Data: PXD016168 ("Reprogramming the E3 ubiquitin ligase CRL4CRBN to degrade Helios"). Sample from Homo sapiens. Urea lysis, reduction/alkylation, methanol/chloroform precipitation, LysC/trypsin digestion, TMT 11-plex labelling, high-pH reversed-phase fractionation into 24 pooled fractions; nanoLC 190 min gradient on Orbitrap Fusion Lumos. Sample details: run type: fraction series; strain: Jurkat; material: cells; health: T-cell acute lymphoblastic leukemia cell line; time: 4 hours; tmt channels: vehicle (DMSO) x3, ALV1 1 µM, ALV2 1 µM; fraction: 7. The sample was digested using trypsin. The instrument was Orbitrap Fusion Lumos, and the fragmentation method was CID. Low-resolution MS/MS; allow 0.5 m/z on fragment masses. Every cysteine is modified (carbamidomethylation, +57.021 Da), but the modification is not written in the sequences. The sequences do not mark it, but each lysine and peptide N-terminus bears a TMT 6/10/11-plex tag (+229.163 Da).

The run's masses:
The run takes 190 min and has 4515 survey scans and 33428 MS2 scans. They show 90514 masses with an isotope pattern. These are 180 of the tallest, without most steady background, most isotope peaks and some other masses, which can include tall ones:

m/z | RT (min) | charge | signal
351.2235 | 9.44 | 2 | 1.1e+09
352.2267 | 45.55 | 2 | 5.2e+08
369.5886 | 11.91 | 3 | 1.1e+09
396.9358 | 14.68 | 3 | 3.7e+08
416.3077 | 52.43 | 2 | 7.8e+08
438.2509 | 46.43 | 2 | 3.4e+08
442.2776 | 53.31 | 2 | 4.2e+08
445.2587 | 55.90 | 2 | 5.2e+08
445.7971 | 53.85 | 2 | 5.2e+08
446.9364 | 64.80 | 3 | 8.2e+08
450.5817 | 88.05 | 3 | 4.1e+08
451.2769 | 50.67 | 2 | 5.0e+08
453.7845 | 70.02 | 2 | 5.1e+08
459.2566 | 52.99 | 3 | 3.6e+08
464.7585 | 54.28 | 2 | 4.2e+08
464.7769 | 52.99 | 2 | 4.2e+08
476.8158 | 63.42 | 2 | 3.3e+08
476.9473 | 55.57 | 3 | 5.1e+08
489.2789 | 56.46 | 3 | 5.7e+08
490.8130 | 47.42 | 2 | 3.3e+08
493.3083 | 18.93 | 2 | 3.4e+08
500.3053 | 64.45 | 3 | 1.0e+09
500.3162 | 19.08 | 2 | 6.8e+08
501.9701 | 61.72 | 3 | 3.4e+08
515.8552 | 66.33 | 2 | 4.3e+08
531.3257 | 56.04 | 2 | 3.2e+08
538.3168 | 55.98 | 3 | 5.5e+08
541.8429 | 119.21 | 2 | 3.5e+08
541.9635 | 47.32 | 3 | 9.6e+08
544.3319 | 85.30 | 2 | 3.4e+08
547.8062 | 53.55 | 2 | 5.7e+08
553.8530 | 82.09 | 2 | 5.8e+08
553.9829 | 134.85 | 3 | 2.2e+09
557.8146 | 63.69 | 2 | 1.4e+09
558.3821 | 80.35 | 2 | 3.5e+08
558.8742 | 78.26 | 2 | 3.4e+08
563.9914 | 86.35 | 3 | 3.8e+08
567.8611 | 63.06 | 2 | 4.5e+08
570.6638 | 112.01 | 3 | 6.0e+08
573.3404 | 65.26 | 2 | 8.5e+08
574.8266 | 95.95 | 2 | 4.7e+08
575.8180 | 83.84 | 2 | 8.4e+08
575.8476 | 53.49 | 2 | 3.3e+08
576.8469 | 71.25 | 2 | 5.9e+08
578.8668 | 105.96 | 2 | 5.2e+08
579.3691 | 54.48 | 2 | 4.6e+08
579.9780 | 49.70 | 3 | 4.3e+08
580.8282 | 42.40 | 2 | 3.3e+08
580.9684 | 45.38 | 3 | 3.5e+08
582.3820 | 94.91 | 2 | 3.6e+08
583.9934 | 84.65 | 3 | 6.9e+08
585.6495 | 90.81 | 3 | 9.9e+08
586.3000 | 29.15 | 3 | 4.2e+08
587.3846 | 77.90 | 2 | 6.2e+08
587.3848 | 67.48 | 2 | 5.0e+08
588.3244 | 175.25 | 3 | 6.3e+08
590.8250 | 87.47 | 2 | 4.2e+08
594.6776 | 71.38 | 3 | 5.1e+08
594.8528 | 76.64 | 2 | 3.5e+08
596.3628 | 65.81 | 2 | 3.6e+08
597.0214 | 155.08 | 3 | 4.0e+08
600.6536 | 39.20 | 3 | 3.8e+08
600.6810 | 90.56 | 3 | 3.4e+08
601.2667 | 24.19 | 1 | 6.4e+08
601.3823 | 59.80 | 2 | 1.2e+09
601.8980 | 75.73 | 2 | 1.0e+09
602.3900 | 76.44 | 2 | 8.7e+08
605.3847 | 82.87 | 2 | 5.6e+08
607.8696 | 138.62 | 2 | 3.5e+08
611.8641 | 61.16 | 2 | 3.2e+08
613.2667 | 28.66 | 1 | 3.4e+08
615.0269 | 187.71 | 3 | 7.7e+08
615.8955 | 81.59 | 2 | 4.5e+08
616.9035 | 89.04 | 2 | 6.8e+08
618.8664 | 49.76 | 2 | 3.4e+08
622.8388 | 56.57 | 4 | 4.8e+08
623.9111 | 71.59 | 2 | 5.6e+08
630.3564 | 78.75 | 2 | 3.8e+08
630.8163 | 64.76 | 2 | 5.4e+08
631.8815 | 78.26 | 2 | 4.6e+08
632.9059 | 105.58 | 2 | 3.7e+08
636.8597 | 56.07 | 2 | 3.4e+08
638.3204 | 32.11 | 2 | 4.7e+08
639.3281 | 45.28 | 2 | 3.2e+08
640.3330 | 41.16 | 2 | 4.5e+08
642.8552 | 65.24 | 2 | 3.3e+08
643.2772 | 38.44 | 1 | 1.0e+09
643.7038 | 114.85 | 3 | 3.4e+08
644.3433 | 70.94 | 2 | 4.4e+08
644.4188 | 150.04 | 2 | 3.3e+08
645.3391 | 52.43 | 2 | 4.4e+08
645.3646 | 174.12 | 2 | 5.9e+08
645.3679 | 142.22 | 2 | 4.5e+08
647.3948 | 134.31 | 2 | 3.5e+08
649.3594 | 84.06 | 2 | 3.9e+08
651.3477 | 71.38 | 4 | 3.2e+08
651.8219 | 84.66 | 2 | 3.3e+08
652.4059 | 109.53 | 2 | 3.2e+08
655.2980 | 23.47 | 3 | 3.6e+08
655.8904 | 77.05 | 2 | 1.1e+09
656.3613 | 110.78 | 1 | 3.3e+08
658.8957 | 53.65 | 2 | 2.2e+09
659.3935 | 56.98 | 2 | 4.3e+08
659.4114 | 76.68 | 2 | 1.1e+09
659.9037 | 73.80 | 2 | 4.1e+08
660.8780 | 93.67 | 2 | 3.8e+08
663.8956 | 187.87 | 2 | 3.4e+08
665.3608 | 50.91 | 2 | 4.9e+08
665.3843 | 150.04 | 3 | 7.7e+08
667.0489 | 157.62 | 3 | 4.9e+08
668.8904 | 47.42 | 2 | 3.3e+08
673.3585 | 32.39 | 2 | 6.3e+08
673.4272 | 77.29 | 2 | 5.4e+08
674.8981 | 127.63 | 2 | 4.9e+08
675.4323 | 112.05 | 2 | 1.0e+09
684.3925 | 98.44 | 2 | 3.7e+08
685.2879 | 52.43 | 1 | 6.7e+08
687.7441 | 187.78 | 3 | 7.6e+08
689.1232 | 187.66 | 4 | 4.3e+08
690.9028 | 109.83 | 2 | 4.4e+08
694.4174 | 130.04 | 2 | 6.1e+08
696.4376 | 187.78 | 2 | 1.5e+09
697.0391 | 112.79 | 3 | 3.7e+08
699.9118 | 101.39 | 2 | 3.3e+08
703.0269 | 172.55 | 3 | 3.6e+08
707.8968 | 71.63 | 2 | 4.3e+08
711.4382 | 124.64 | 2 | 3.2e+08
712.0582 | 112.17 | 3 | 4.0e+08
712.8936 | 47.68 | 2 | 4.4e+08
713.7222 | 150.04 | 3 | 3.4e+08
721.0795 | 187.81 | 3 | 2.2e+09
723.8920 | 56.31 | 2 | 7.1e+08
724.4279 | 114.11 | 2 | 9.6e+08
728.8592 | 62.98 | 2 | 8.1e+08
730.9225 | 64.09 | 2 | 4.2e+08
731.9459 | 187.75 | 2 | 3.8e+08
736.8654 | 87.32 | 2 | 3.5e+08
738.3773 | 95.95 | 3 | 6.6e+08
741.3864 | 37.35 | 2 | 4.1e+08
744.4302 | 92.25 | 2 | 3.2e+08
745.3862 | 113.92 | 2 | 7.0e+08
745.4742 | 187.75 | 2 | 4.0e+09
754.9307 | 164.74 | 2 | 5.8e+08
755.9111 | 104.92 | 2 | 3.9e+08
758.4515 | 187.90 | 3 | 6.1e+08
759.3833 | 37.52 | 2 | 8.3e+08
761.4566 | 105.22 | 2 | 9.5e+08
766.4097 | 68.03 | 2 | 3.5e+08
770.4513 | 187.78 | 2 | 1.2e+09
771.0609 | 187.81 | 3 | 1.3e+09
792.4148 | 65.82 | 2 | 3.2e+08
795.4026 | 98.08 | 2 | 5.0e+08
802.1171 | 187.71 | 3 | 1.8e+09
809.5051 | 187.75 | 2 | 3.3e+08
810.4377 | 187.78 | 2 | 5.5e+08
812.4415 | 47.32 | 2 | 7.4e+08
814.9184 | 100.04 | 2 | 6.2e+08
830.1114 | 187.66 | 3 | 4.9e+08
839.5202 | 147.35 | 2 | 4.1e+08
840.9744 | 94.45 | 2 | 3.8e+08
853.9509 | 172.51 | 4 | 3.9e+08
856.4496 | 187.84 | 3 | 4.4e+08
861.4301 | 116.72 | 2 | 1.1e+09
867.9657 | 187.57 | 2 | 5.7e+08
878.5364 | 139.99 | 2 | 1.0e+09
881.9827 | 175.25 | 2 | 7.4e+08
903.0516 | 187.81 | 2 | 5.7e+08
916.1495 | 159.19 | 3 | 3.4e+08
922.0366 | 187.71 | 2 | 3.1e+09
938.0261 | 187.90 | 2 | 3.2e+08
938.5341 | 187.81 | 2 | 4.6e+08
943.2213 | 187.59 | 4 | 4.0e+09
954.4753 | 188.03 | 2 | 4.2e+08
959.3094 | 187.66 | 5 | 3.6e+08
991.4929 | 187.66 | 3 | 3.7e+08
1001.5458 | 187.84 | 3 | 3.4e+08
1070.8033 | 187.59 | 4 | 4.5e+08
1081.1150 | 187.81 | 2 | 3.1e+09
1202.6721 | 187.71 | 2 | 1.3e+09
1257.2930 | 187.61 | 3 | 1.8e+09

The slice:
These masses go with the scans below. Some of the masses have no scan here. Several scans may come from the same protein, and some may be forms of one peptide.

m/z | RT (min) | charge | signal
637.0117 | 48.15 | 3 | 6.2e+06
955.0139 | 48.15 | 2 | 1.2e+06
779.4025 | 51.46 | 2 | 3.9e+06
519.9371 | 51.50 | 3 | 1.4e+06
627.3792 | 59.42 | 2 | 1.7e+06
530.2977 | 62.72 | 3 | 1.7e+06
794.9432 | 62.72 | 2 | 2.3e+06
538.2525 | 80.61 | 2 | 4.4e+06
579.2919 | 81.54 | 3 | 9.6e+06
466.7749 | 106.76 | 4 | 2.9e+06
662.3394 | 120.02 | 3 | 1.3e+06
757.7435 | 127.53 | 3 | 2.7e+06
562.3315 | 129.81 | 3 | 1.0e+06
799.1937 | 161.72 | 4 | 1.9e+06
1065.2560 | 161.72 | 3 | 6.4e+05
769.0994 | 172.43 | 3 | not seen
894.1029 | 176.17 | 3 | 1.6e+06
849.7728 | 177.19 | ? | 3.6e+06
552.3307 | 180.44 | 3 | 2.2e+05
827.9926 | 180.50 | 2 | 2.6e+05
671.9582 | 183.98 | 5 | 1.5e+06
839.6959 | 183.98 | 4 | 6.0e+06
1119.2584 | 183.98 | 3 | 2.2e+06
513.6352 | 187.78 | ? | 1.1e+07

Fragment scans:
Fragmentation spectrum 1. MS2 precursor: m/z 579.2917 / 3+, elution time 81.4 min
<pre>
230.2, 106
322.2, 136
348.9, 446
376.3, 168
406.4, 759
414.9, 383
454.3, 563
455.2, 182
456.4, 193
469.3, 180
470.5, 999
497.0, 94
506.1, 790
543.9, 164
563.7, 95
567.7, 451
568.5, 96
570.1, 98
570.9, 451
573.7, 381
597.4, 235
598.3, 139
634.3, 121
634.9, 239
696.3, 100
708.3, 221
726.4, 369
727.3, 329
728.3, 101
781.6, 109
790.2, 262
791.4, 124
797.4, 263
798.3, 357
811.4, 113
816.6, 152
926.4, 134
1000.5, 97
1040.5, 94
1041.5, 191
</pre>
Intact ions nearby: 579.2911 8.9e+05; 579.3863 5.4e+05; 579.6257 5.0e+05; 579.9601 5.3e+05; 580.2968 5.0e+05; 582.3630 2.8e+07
Labelled peaks: 322.2: y2 +FR, 469.3: y3 +F, 597.4: y4 +Q, 726.4: y5 +E, 797.4: y6 +A, 1040.5: y8 +DQ, 454.3: b2 +SH, 696.3: b4 +IE, 348.9: b4++, 811.4: b5 +D, 406.4: b5++, 470.5: b6++ +Q, 506.1: b7++ +A, 634.3: b9++ +EQ, 781.6: b11++ +FF, 497.0: b7-H2O++, 708.3: b10++ or y5-H2O, 573.7: p-H2O+++, 455.2: b2 isotope
Candidates:
  SHIEDQAEQFFR [confident]
Protein: GPI-anchor transamidase (PIGK, Q92643)

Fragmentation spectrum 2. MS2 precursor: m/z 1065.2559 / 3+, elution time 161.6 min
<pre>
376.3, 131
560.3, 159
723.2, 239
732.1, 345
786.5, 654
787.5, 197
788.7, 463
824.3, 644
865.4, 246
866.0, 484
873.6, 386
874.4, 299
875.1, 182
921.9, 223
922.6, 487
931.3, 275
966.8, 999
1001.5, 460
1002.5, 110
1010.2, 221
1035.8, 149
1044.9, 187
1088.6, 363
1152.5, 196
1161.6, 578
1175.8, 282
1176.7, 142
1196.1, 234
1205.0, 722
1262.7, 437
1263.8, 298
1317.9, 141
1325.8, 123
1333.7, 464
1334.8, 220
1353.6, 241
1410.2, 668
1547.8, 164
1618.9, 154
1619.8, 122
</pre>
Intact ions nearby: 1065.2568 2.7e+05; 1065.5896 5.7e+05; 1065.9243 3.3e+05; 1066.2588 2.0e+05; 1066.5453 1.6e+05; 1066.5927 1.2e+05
Labelled peaks: 376.3: y1 +K, 560.3: y3 +AI, 786.5: y5 +PE, 873.6: y6 +S, 1001.5: y7 +Q, 1088.6: y8 +S, 1175.8: y9 +S, 1262.7: y10 +S, 1333.7: y11 +A, 1547.8: y13 +TL, 1618.9: y14 +A, 1325.8: b11, 732.1: b12++ +H, 788.7: b13++ +L, 824.3: b14++ +A, 931.3: b16++ +TL, 966.8: b17++ +A, 1010.2: b18++ +S, 1161.6: b21++ +SSQ, 1205.0: b22++ +S, 1317.9: b24++ +PE, 1353.6: b25++ +A, 865.4: b15-H2O++, 1044.9: b19-H2O++, 1152.5: b21-H2O++ or b21-NH3++, 1196.1: b22-H2O++ or b22-NH3++, 787.5: y5 isotope, 1002.5: y7 isotope, 1176.7: y9 isotope, 1263.8: y10 isotope, 1334.8: y11 isotope, 1619.8: y14 isotope
Candidates:
  NAQAPLALTESHLATLASSSQSPEAIK [confident]
Protein: Dual E2 ubiquitin-conjugating enzyme/E3 ubiquitin-protein ligase BIRC6 (BIRC6, Q9NR09)

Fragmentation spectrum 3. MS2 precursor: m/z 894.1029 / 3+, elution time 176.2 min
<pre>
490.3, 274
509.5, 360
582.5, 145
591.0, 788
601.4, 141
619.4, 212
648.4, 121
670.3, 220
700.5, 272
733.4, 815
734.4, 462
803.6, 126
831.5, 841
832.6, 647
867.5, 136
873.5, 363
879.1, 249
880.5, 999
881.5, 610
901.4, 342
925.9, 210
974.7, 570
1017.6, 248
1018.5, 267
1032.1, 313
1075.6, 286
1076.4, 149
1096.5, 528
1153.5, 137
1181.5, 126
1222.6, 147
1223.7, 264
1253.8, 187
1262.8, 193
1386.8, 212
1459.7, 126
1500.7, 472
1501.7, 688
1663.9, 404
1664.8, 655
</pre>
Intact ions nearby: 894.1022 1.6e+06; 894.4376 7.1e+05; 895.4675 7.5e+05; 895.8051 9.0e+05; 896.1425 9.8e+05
Labelled peaks: 490.3: y2 +NK, 619.4: y3 +E, 733.4: y4 +N, 880.5: y5 +F, 1017.6: y6 +H, 509.5: y6++, 591.0: y7++ +Y, 648.4: y8++ +D, 803.6: y10++ +FY, 925.9: y12++ +PF, 700.5: b4, 831.5: b5 +M, 1075.6: b7 +PF, 1222.6: b8 +F, 1500.7: b10 +YD, 1663.9: b11 +Y, 901.4: b12++ +H, 974.7: b13++ +F, 601.4: y3-H2O, 734.4: y4 isotope, 881.5: y5 isotope, 1076.4: b7 isotope
Candidates:
  LENNMPFFYDYHFNENK [confident]
Protein: Probable E3 ubiquitin-protein ligase HECTD4 (HECTD4, Q9Y4D8)

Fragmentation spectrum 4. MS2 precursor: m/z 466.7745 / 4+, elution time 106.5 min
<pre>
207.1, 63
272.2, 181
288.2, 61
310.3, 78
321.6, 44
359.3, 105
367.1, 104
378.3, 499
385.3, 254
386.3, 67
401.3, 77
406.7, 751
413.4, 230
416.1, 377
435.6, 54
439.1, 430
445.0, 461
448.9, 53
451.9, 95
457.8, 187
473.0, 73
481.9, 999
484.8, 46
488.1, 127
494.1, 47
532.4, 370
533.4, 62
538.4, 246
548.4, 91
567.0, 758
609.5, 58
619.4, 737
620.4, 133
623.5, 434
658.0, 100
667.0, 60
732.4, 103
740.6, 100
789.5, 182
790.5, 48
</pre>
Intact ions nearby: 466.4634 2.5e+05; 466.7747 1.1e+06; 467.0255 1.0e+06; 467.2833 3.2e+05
Labelled peaks: 272.2: y2 +PR, 385.3: y3 +I, 532.4: y4 +F, 619.4: y5 +S, 310.3: y5++, 732.4: y6 +I, 789.5: y7 +G, 451.9: y8++ +I, 413.4: b5++, 481.9: b6++ +H, 538.4: b7++ +I, 359.3: b7+++, 567.0: b8++ +G, 378.3: b8+++, 623.5: b9++ +I, 416.1: b9+++, 667.0: b10++ +S, 445.0: b10+++, 740.6: b11++ +F, 658.0: b10-H2O++, 533.4: y4 isotope, 620.4: y5 isotope, 790.5: y7 isotope
Candidates:
  RLPNN[Deamidated]HIGISFIPR [possible]
  RLPN[Deamidated]NHIGISFIPR [possible]
The fragments leave the site open.
Protein: Filamin-B (FLNB, O75369)

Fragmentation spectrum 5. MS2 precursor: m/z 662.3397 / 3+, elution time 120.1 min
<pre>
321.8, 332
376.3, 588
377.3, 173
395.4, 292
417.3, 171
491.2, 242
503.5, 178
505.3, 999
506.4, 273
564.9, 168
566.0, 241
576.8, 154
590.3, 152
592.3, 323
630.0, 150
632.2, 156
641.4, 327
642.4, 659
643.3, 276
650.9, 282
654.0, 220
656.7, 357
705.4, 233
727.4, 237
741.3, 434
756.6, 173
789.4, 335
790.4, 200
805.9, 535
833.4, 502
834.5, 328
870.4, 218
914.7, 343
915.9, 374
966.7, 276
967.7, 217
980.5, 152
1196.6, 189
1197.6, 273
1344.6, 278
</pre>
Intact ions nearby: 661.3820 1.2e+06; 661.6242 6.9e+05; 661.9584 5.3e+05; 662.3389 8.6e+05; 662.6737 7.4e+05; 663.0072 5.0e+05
Labelled peaks: 376.3: y1 +K, 505.3: y2 +E, 642.4: y3 +H, 321.8: y3++, 789.4: y4 +F, 395.4: y4++, 503.5: y6++ +SE, 576.8: y7++ +F, 592.3: b3 +CAM, 705.4: b4 +L, 833.4: b5 +Q, 417.3: b5++, 980.5: b6 +F, 491.2: b6++, 1196.6: b8 +SE, 741.3: b10++ +FH, 805.9: b11++ +E, 656.7: p-H2O+++, 377.3: y1 isotope, 506.4: y2 isotope, 643.3: y3 isotope, 790.4: y4 isotope, 834.5: b5 isotope
Candidates:
  CAMLQFSEFHEK [confident]
Protein: Dual E2 ubiquitin-conjugating enzyme/E3 ubiquitin-protein ligase BIRC6 (BIRC6, Q9NR09)

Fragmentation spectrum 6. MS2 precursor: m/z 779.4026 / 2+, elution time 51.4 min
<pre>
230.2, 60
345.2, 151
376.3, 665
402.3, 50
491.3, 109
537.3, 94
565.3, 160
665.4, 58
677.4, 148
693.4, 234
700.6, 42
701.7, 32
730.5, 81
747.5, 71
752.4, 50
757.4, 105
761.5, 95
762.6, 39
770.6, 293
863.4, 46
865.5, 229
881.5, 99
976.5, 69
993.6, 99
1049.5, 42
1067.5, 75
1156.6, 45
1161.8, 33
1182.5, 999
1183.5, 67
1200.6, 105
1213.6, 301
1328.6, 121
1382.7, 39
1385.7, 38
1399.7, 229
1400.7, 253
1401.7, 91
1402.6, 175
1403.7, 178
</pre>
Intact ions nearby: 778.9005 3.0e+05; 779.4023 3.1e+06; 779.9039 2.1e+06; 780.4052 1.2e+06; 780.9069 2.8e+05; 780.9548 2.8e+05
Labelled peaks: 376.3: y1 +K, 491.3: y2 +D, 677.4: y3 +W, 865.5: y5 +ST, 993.6: y6 +Q, 1156.6: y7 +Y, 1213.6: y8 +G, 345.2: b1 +D, 402.3: b2 +G, 565.3: b3 +Y, 693.4: b4 +Q, 881.5: b6 +ST, 1067.5: b7 +W, 1182.5: b8 +D, 761.5: y4-NH3, 976.5: y6-NH3, 863.4: b6-H2O, 1049.5: b7-H2O, 537.3: a3, 665.4: a4, 752.4: a5, 770.6: p-H2O++, 762.6: y4-NH3 isotope, 1183.5: b8 isotope
Candidates:
  DGYQSTWDK [confident]
Protein: Microcephalin (MCPH1, Q8NEM0)

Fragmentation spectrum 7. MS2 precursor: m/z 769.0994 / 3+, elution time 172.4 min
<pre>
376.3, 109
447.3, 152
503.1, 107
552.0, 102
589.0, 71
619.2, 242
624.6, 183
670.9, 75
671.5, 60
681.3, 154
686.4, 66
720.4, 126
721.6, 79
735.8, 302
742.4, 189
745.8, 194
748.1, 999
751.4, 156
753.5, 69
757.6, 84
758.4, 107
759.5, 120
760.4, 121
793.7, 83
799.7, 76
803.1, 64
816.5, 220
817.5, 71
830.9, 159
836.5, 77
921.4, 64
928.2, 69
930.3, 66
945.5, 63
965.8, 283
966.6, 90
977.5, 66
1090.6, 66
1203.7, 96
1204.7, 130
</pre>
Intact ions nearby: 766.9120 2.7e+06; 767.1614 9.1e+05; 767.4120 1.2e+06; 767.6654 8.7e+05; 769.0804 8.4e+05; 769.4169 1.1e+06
Labelled peaks: 376.3: y1 +K, 447.3: y2 +A, 759.5: y5 +PSQ, 816.5: y6 +G, 945.5: y7 +E, 589.0: b10++, 624.6: b11++ +A, 681.3: b12++ +I, 745.8: b13++ +E, 930.3: b17++, 965.8: b18++ +A, 742.4: y5-NH3, 758.4: y13-H2O++, 836.5: y15-H2O++, 817.5: y6 isotope
Candidates:
  IGSEVGSLGFAIEGPSQAK [probable]
Protein: Filamin-B (FLNB, O75369)

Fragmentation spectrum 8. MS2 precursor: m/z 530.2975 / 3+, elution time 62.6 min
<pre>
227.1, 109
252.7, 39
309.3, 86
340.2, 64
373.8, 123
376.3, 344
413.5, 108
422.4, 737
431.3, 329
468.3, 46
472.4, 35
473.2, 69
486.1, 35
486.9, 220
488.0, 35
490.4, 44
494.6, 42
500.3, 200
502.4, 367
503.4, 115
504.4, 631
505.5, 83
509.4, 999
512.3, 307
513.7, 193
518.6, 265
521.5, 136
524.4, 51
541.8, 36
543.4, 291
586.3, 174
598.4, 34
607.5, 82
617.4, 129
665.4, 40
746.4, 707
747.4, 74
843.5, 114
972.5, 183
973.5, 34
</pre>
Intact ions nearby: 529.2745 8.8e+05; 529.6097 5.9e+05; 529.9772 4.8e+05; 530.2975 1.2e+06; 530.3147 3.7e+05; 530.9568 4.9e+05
Labelled peaks: 376.3: y1 +K, 504.4: y2 +Q, 252.7: y2++, 617.4: y3 +I, 309.3: y3++, 502.4: y6++ +CPE, 473.2: b2 +DQ, 586.3: b3 +I, 972.5: b6 +CPE, 486.9: b6++, 543.4: b7++ +I, 607.5: b8++ +Q, 598.4: b8-H2O++, 373.8: y4++ or b4++, 413.5: b5-H2O++ or y5-H2O++, 422.4: b5++ or y5++, 746.4: b4 or y4, 843.5: y5 or b5, 524.4: p-H2O+++, 505.5: y2 isotope, 973.5: b6 isotope
Candidates:
  DQICPEIQK [confident]
Protein: Probable E3 ubiquitin-protein ligase HECTD4 (HECTD4, Q9Y4D8)

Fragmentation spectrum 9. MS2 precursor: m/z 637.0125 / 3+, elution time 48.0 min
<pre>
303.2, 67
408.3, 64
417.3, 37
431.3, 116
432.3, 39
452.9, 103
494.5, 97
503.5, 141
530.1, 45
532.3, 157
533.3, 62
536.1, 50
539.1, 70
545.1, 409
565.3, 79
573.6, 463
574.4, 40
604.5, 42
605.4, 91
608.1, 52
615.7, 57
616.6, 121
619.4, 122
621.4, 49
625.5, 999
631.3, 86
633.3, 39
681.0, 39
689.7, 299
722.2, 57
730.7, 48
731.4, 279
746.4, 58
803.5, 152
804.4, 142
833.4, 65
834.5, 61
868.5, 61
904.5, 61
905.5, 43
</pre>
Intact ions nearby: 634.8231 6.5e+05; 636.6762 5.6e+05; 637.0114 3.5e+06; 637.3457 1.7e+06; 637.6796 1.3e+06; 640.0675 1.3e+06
Labelled peaks: 303.2: y2 +QR, 431.3: y3 +Q, 532.3: y4 +T, 633.3: y5 +T, 746.4: y6 +L, 803.5: y7 +G, 833.4: b7, 689.7: b13++, 545.1: b10-H2O++, 452.9: y8++ or b8++, 494.5: b9-H2O++ or y9-H2O++, 503.5: y9++ or b9++, 631.3: p-H2O+++, 432.3: y3 isotope, 533.3: y4 isotope
Candidates:
  SASLSSAATTGLTTQQR [confident]
Protein: Dual E2 ubiquitin-conjugating enzyme/E3 ubiquitin-protein ligase BIRC6 (BIRC6, Q9NR09)

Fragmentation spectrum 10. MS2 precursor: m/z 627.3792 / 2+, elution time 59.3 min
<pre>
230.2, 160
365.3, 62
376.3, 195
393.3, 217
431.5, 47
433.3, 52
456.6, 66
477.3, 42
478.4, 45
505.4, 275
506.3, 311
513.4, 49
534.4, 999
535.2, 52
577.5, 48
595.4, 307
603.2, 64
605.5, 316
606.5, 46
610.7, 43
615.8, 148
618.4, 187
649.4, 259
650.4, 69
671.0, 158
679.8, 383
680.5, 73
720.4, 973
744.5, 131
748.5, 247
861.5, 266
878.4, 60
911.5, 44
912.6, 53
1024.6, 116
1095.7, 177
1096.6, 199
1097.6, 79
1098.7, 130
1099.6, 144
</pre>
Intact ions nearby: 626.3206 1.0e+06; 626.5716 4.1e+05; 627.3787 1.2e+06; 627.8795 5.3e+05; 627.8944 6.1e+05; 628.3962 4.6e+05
Labelled peaks: 376.3: y1 +K, 477.3: y2 +T, 534.4: y3 +G, 649.4: y4 +D, 748.5: y5 +V, 861.5: y6 +L, 431.5: y6++, 393.3: b1 +Y, 506.3: b2 +L, 605.5: b3 +V, 720.4: b4 +D, 878.4: b6 +GT, 365.3: a1, 478.4: a2, 577.5: a3, 618.4: p-H2O++, 606.5: b3 isotope, 650.4: y4 isotope
Candidates:
  YLVDGTK [confident]
Protein: Protein AATF (AATF, Q9NY61)

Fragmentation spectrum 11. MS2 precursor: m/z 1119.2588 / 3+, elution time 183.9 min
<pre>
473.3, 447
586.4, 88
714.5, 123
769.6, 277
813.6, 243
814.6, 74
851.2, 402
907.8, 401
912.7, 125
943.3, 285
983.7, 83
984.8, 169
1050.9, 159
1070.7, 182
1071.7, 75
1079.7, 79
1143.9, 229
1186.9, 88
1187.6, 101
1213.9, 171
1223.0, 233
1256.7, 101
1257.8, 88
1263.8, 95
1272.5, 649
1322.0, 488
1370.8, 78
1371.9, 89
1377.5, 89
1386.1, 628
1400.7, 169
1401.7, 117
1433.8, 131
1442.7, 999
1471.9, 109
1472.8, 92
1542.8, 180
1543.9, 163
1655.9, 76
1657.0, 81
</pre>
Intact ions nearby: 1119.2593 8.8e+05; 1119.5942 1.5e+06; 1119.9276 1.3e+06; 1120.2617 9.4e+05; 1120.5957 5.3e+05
Labelled peaks: 473.3: y2 +PK, 586.4: y3 +L, 714.5: y4 +Q, 813.6: y5 +V, 912.7: y6 +V, 983.7: y7 +A, 1070.7: y8 +S, 1256.7: y10 +GE, 1370.8: y11 +N, 1471.9: y12 +T, 1542.8: y13 +A, 1655.9: y14 +I, 1400.7: b11, 769.6: b12++ +H, 851.2: b13++ +Y, 907.8: b14++ +I, 943.3: b15++ +A, 1050.9: b17++ +TN, 1143.9: b19++ +GE, 1186.9: b20++ +S, 1223.0: b21++ +A, 1272.5: b22++ +V, 1322.0: b23++ +V, 1386.1: b24++ +Q, 1442.7: b25++ +L, 1213.9: b21-H2O++ or y20++, 814.6: y5 isotope, 1071.7: y8 isotope, 1257.8: y10 isotope, 1401.7: b11 isotope, 1472.8: y12 isotope, 1543.9: y13 isotope, 1657.0: y14 isotope
Candidates:
  TGASYYGEQTLHYIATNGESAVVQLPK [confident]
Protein: Eukaryotic translation initiation factor 2A (EIF2A, Q9BY44)

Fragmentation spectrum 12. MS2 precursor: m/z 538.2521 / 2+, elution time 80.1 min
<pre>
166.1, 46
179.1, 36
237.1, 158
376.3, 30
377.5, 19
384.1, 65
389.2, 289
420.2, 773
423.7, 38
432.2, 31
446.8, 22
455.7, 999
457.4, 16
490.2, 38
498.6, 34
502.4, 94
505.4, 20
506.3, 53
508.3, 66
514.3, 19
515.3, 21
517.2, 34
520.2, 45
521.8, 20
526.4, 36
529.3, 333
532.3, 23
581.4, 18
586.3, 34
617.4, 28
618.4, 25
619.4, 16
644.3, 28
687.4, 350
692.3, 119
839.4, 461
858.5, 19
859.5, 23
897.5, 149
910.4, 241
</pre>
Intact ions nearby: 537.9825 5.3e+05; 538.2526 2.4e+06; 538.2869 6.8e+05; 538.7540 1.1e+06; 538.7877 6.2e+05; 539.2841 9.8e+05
Labelled peaks: 166.1: y1 +F, 237.1: y2 +A, 384.1: y3 +M[Oxidation], 644.3: y5 +PY, 432.2: b2 +DS, 692.3: b4 +PY, 839.4: b5 +M[Oxidation], 910.4: b6 +A
Candidates:
  DSPYM[Oxidation]AF [confident]
Protein: Filamin-B (FLNB, O75369)

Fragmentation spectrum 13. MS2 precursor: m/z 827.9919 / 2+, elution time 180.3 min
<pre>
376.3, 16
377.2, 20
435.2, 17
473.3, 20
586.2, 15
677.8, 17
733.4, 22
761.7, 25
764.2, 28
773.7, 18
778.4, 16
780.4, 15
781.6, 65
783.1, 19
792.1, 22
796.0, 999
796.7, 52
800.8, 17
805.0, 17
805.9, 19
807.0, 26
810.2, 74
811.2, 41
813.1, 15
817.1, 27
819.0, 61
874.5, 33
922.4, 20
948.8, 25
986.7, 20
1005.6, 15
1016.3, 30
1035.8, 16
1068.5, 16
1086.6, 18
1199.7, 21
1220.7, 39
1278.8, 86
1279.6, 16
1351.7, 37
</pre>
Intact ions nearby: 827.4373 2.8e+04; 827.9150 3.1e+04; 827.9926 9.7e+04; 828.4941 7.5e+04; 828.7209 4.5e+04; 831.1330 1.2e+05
Labelled peaks: 781.6: y7, 1278.8: y12, 874.5: b6, 1086.6: b8 +LV, 819.0: p-H2O++, 1279.6: y12 isotope
Candidates:
  M[Oxidation]PITADLVAPILR [probable]
Protein: Dual E2 ubiquitin-conjugating enzyme/E3 ubiquitin-protein ligase BIRC6 (BIRC6, Q9NR09)

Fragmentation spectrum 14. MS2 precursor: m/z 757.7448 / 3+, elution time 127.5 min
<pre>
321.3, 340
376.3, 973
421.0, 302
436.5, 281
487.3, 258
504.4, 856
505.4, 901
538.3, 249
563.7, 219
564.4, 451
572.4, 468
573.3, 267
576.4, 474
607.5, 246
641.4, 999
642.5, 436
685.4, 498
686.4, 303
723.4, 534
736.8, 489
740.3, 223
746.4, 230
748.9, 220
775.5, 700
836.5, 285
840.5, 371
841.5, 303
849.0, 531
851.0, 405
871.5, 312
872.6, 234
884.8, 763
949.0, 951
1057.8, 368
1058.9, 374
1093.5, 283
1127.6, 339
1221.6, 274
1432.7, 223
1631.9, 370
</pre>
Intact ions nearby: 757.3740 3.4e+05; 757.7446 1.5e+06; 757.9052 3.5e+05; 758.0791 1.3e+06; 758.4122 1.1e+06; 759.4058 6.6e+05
Labelled peaks: 376.3: y1 +K, 504.4: y2 +Q, 641.4: y3 +H, 321.3: y3++, 840.5: y5 +AQ, 421.0: y5++, 1127.6: y8 +SAE, 564.4: y8++, 572.4: b3 +NLD, 685.4: b4 +L, 871.5: b5 +W, 436.5: b5++, 884.8: b14++, 487.3: y2-NH3, 607.5: b9-H2O++, 642.5: y3 isotope
Candidates:
  NLDLWSSVSAEAQHQK [confident]
Protein: Migration and invasion-inhibitory protein (MIIP, Q5JXC2)

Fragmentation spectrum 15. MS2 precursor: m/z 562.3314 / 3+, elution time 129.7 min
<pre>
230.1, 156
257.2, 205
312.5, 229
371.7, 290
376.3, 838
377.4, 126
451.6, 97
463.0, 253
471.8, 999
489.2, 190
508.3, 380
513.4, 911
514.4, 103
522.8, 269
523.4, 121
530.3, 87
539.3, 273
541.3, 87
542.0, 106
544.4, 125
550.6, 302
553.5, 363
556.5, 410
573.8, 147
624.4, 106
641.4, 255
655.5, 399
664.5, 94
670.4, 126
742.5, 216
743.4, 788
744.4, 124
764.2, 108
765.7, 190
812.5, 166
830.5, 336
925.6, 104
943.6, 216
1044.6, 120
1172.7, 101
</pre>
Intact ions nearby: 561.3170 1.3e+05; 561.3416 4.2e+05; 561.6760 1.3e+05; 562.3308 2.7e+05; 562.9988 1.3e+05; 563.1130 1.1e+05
Labelled peaks: 376.3: y1 +K, 513.4: y2 +H, 257.2: y2++, 641.4: y3 +Q, 742.5: y4 +T, 371.7: y4++, 471.8: y6++ +SI, 743.4: b4, 830.5: b5 +S, 943.6: b6 +I, 1044.6: b7 +T, 522.8: b7++, 1172.7: b8 +Q, 655.5: b9++ +H, 624.4: y3-NH3, 463.0: y6-H2O++, 812.5: b5-H2O, 925.6: b6-H2O or y6-NH3, 556.5: p-H2O+++, 377.4: y1 isotope, 514.4: y2 isotope, 744.4: b4 isotope
Candidates:
  WVLDSITQHK [confident]
Protein: Microcephalin (MCPH1, Q8NEM0)

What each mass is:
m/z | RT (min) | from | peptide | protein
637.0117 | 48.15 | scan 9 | SASLSSAATTGLTTQQR | BIRC6
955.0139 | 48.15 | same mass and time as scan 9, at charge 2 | SASLSSAATTGLTTQQR | BIRC6
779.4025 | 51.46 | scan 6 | DGYQSTWDK | MCPH1
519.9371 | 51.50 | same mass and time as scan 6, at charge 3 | DGYQSTWDK | MCPH1
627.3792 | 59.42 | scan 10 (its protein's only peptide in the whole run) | YLVDGTK | AATF (rests on one peptide)
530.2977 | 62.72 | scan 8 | DQICPEIQK | HECTD4
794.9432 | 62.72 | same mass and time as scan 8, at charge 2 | DQICPEIQK | HECTD4
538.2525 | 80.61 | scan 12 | DSPYM[Oxidation]AF | FLNB
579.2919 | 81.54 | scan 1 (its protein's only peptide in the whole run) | SHIEDQAEQFFR | PIGK (rests on one peptide)
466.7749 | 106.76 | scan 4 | RLPNN[Deamidated]HIGISFIPR (site uncertain) | FLNB
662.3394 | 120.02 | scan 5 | CAMLQFSEFHEK | BIRC6
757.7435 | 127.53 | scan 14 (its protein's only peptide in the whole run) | NLDLWSSVSAEAQHQK | MIIP (rests on one peptide)
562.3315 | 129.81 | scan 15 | WVLDSITQHK | MCPH1
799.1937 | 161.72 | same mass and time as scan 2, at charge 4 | NAQAPLALTESHLATLASSSQSPEAIK | BIRC6
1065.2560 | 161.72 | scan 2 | NAQAPLALTESHLATLASSSQSPEAIK | BIRC6
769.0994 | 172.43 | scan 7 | IGSEVGSLGFAIEGPSQAK | FLNB
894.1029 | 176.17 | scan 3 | LENNMPFFYDYHFNENK | HECTD4
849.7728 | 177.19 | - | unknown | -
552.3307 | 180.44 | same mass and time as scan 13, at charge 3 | M[Oxidation]PITADLVAPILR | BIRC6
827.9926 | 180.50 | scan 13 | M[Oxidation]PITADLVAPILR | BIRC6
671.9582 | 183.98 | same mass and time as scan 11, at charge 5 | TGASYYGEQTLHYIATNGESAVVQLPK | EIF2A
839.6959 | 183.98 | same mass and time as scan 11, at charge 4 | TGASYYGEQTLHYIATNGESAVVQLPK | EIF2A
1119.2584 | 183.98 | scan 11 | TGASYYGEQTLHYIATNGESAVVQLPK | EIF2A
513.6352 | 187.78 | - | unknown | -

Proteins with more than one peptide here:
- Scans 2, 5, 9 and 13: 4 peptides of Dual E2 ubiquitin-conjugating enzyme/E3 ubiquitin-protein ligase BIRC6 (BIRC6, Q9NR09). These scans cover residues 1319-1330, 3598-3624, 3676-3688 and 3740-3756 of its 4857 residues.
- Scans 3 and 8: 2 peptides of Probable E3 ubiquitin-protein ligase HECTD4 (HECTD4, Q9Y4D8). These scans cover residues 327-335 and 980-996 of its 3996 residues.
- Scans 4, 7 and 12: 3 peptides of Filamin-B (FLNB, O75369). These scans cover residues 575-593, 629-635 and 1956-1969 of its 2602 residues.
- Scans 6 and 15: 2 peptides of Microcephalin (MCPH1, Q8NEM0). These scans cover residues 54-62 and 815-824 of its 835 residues.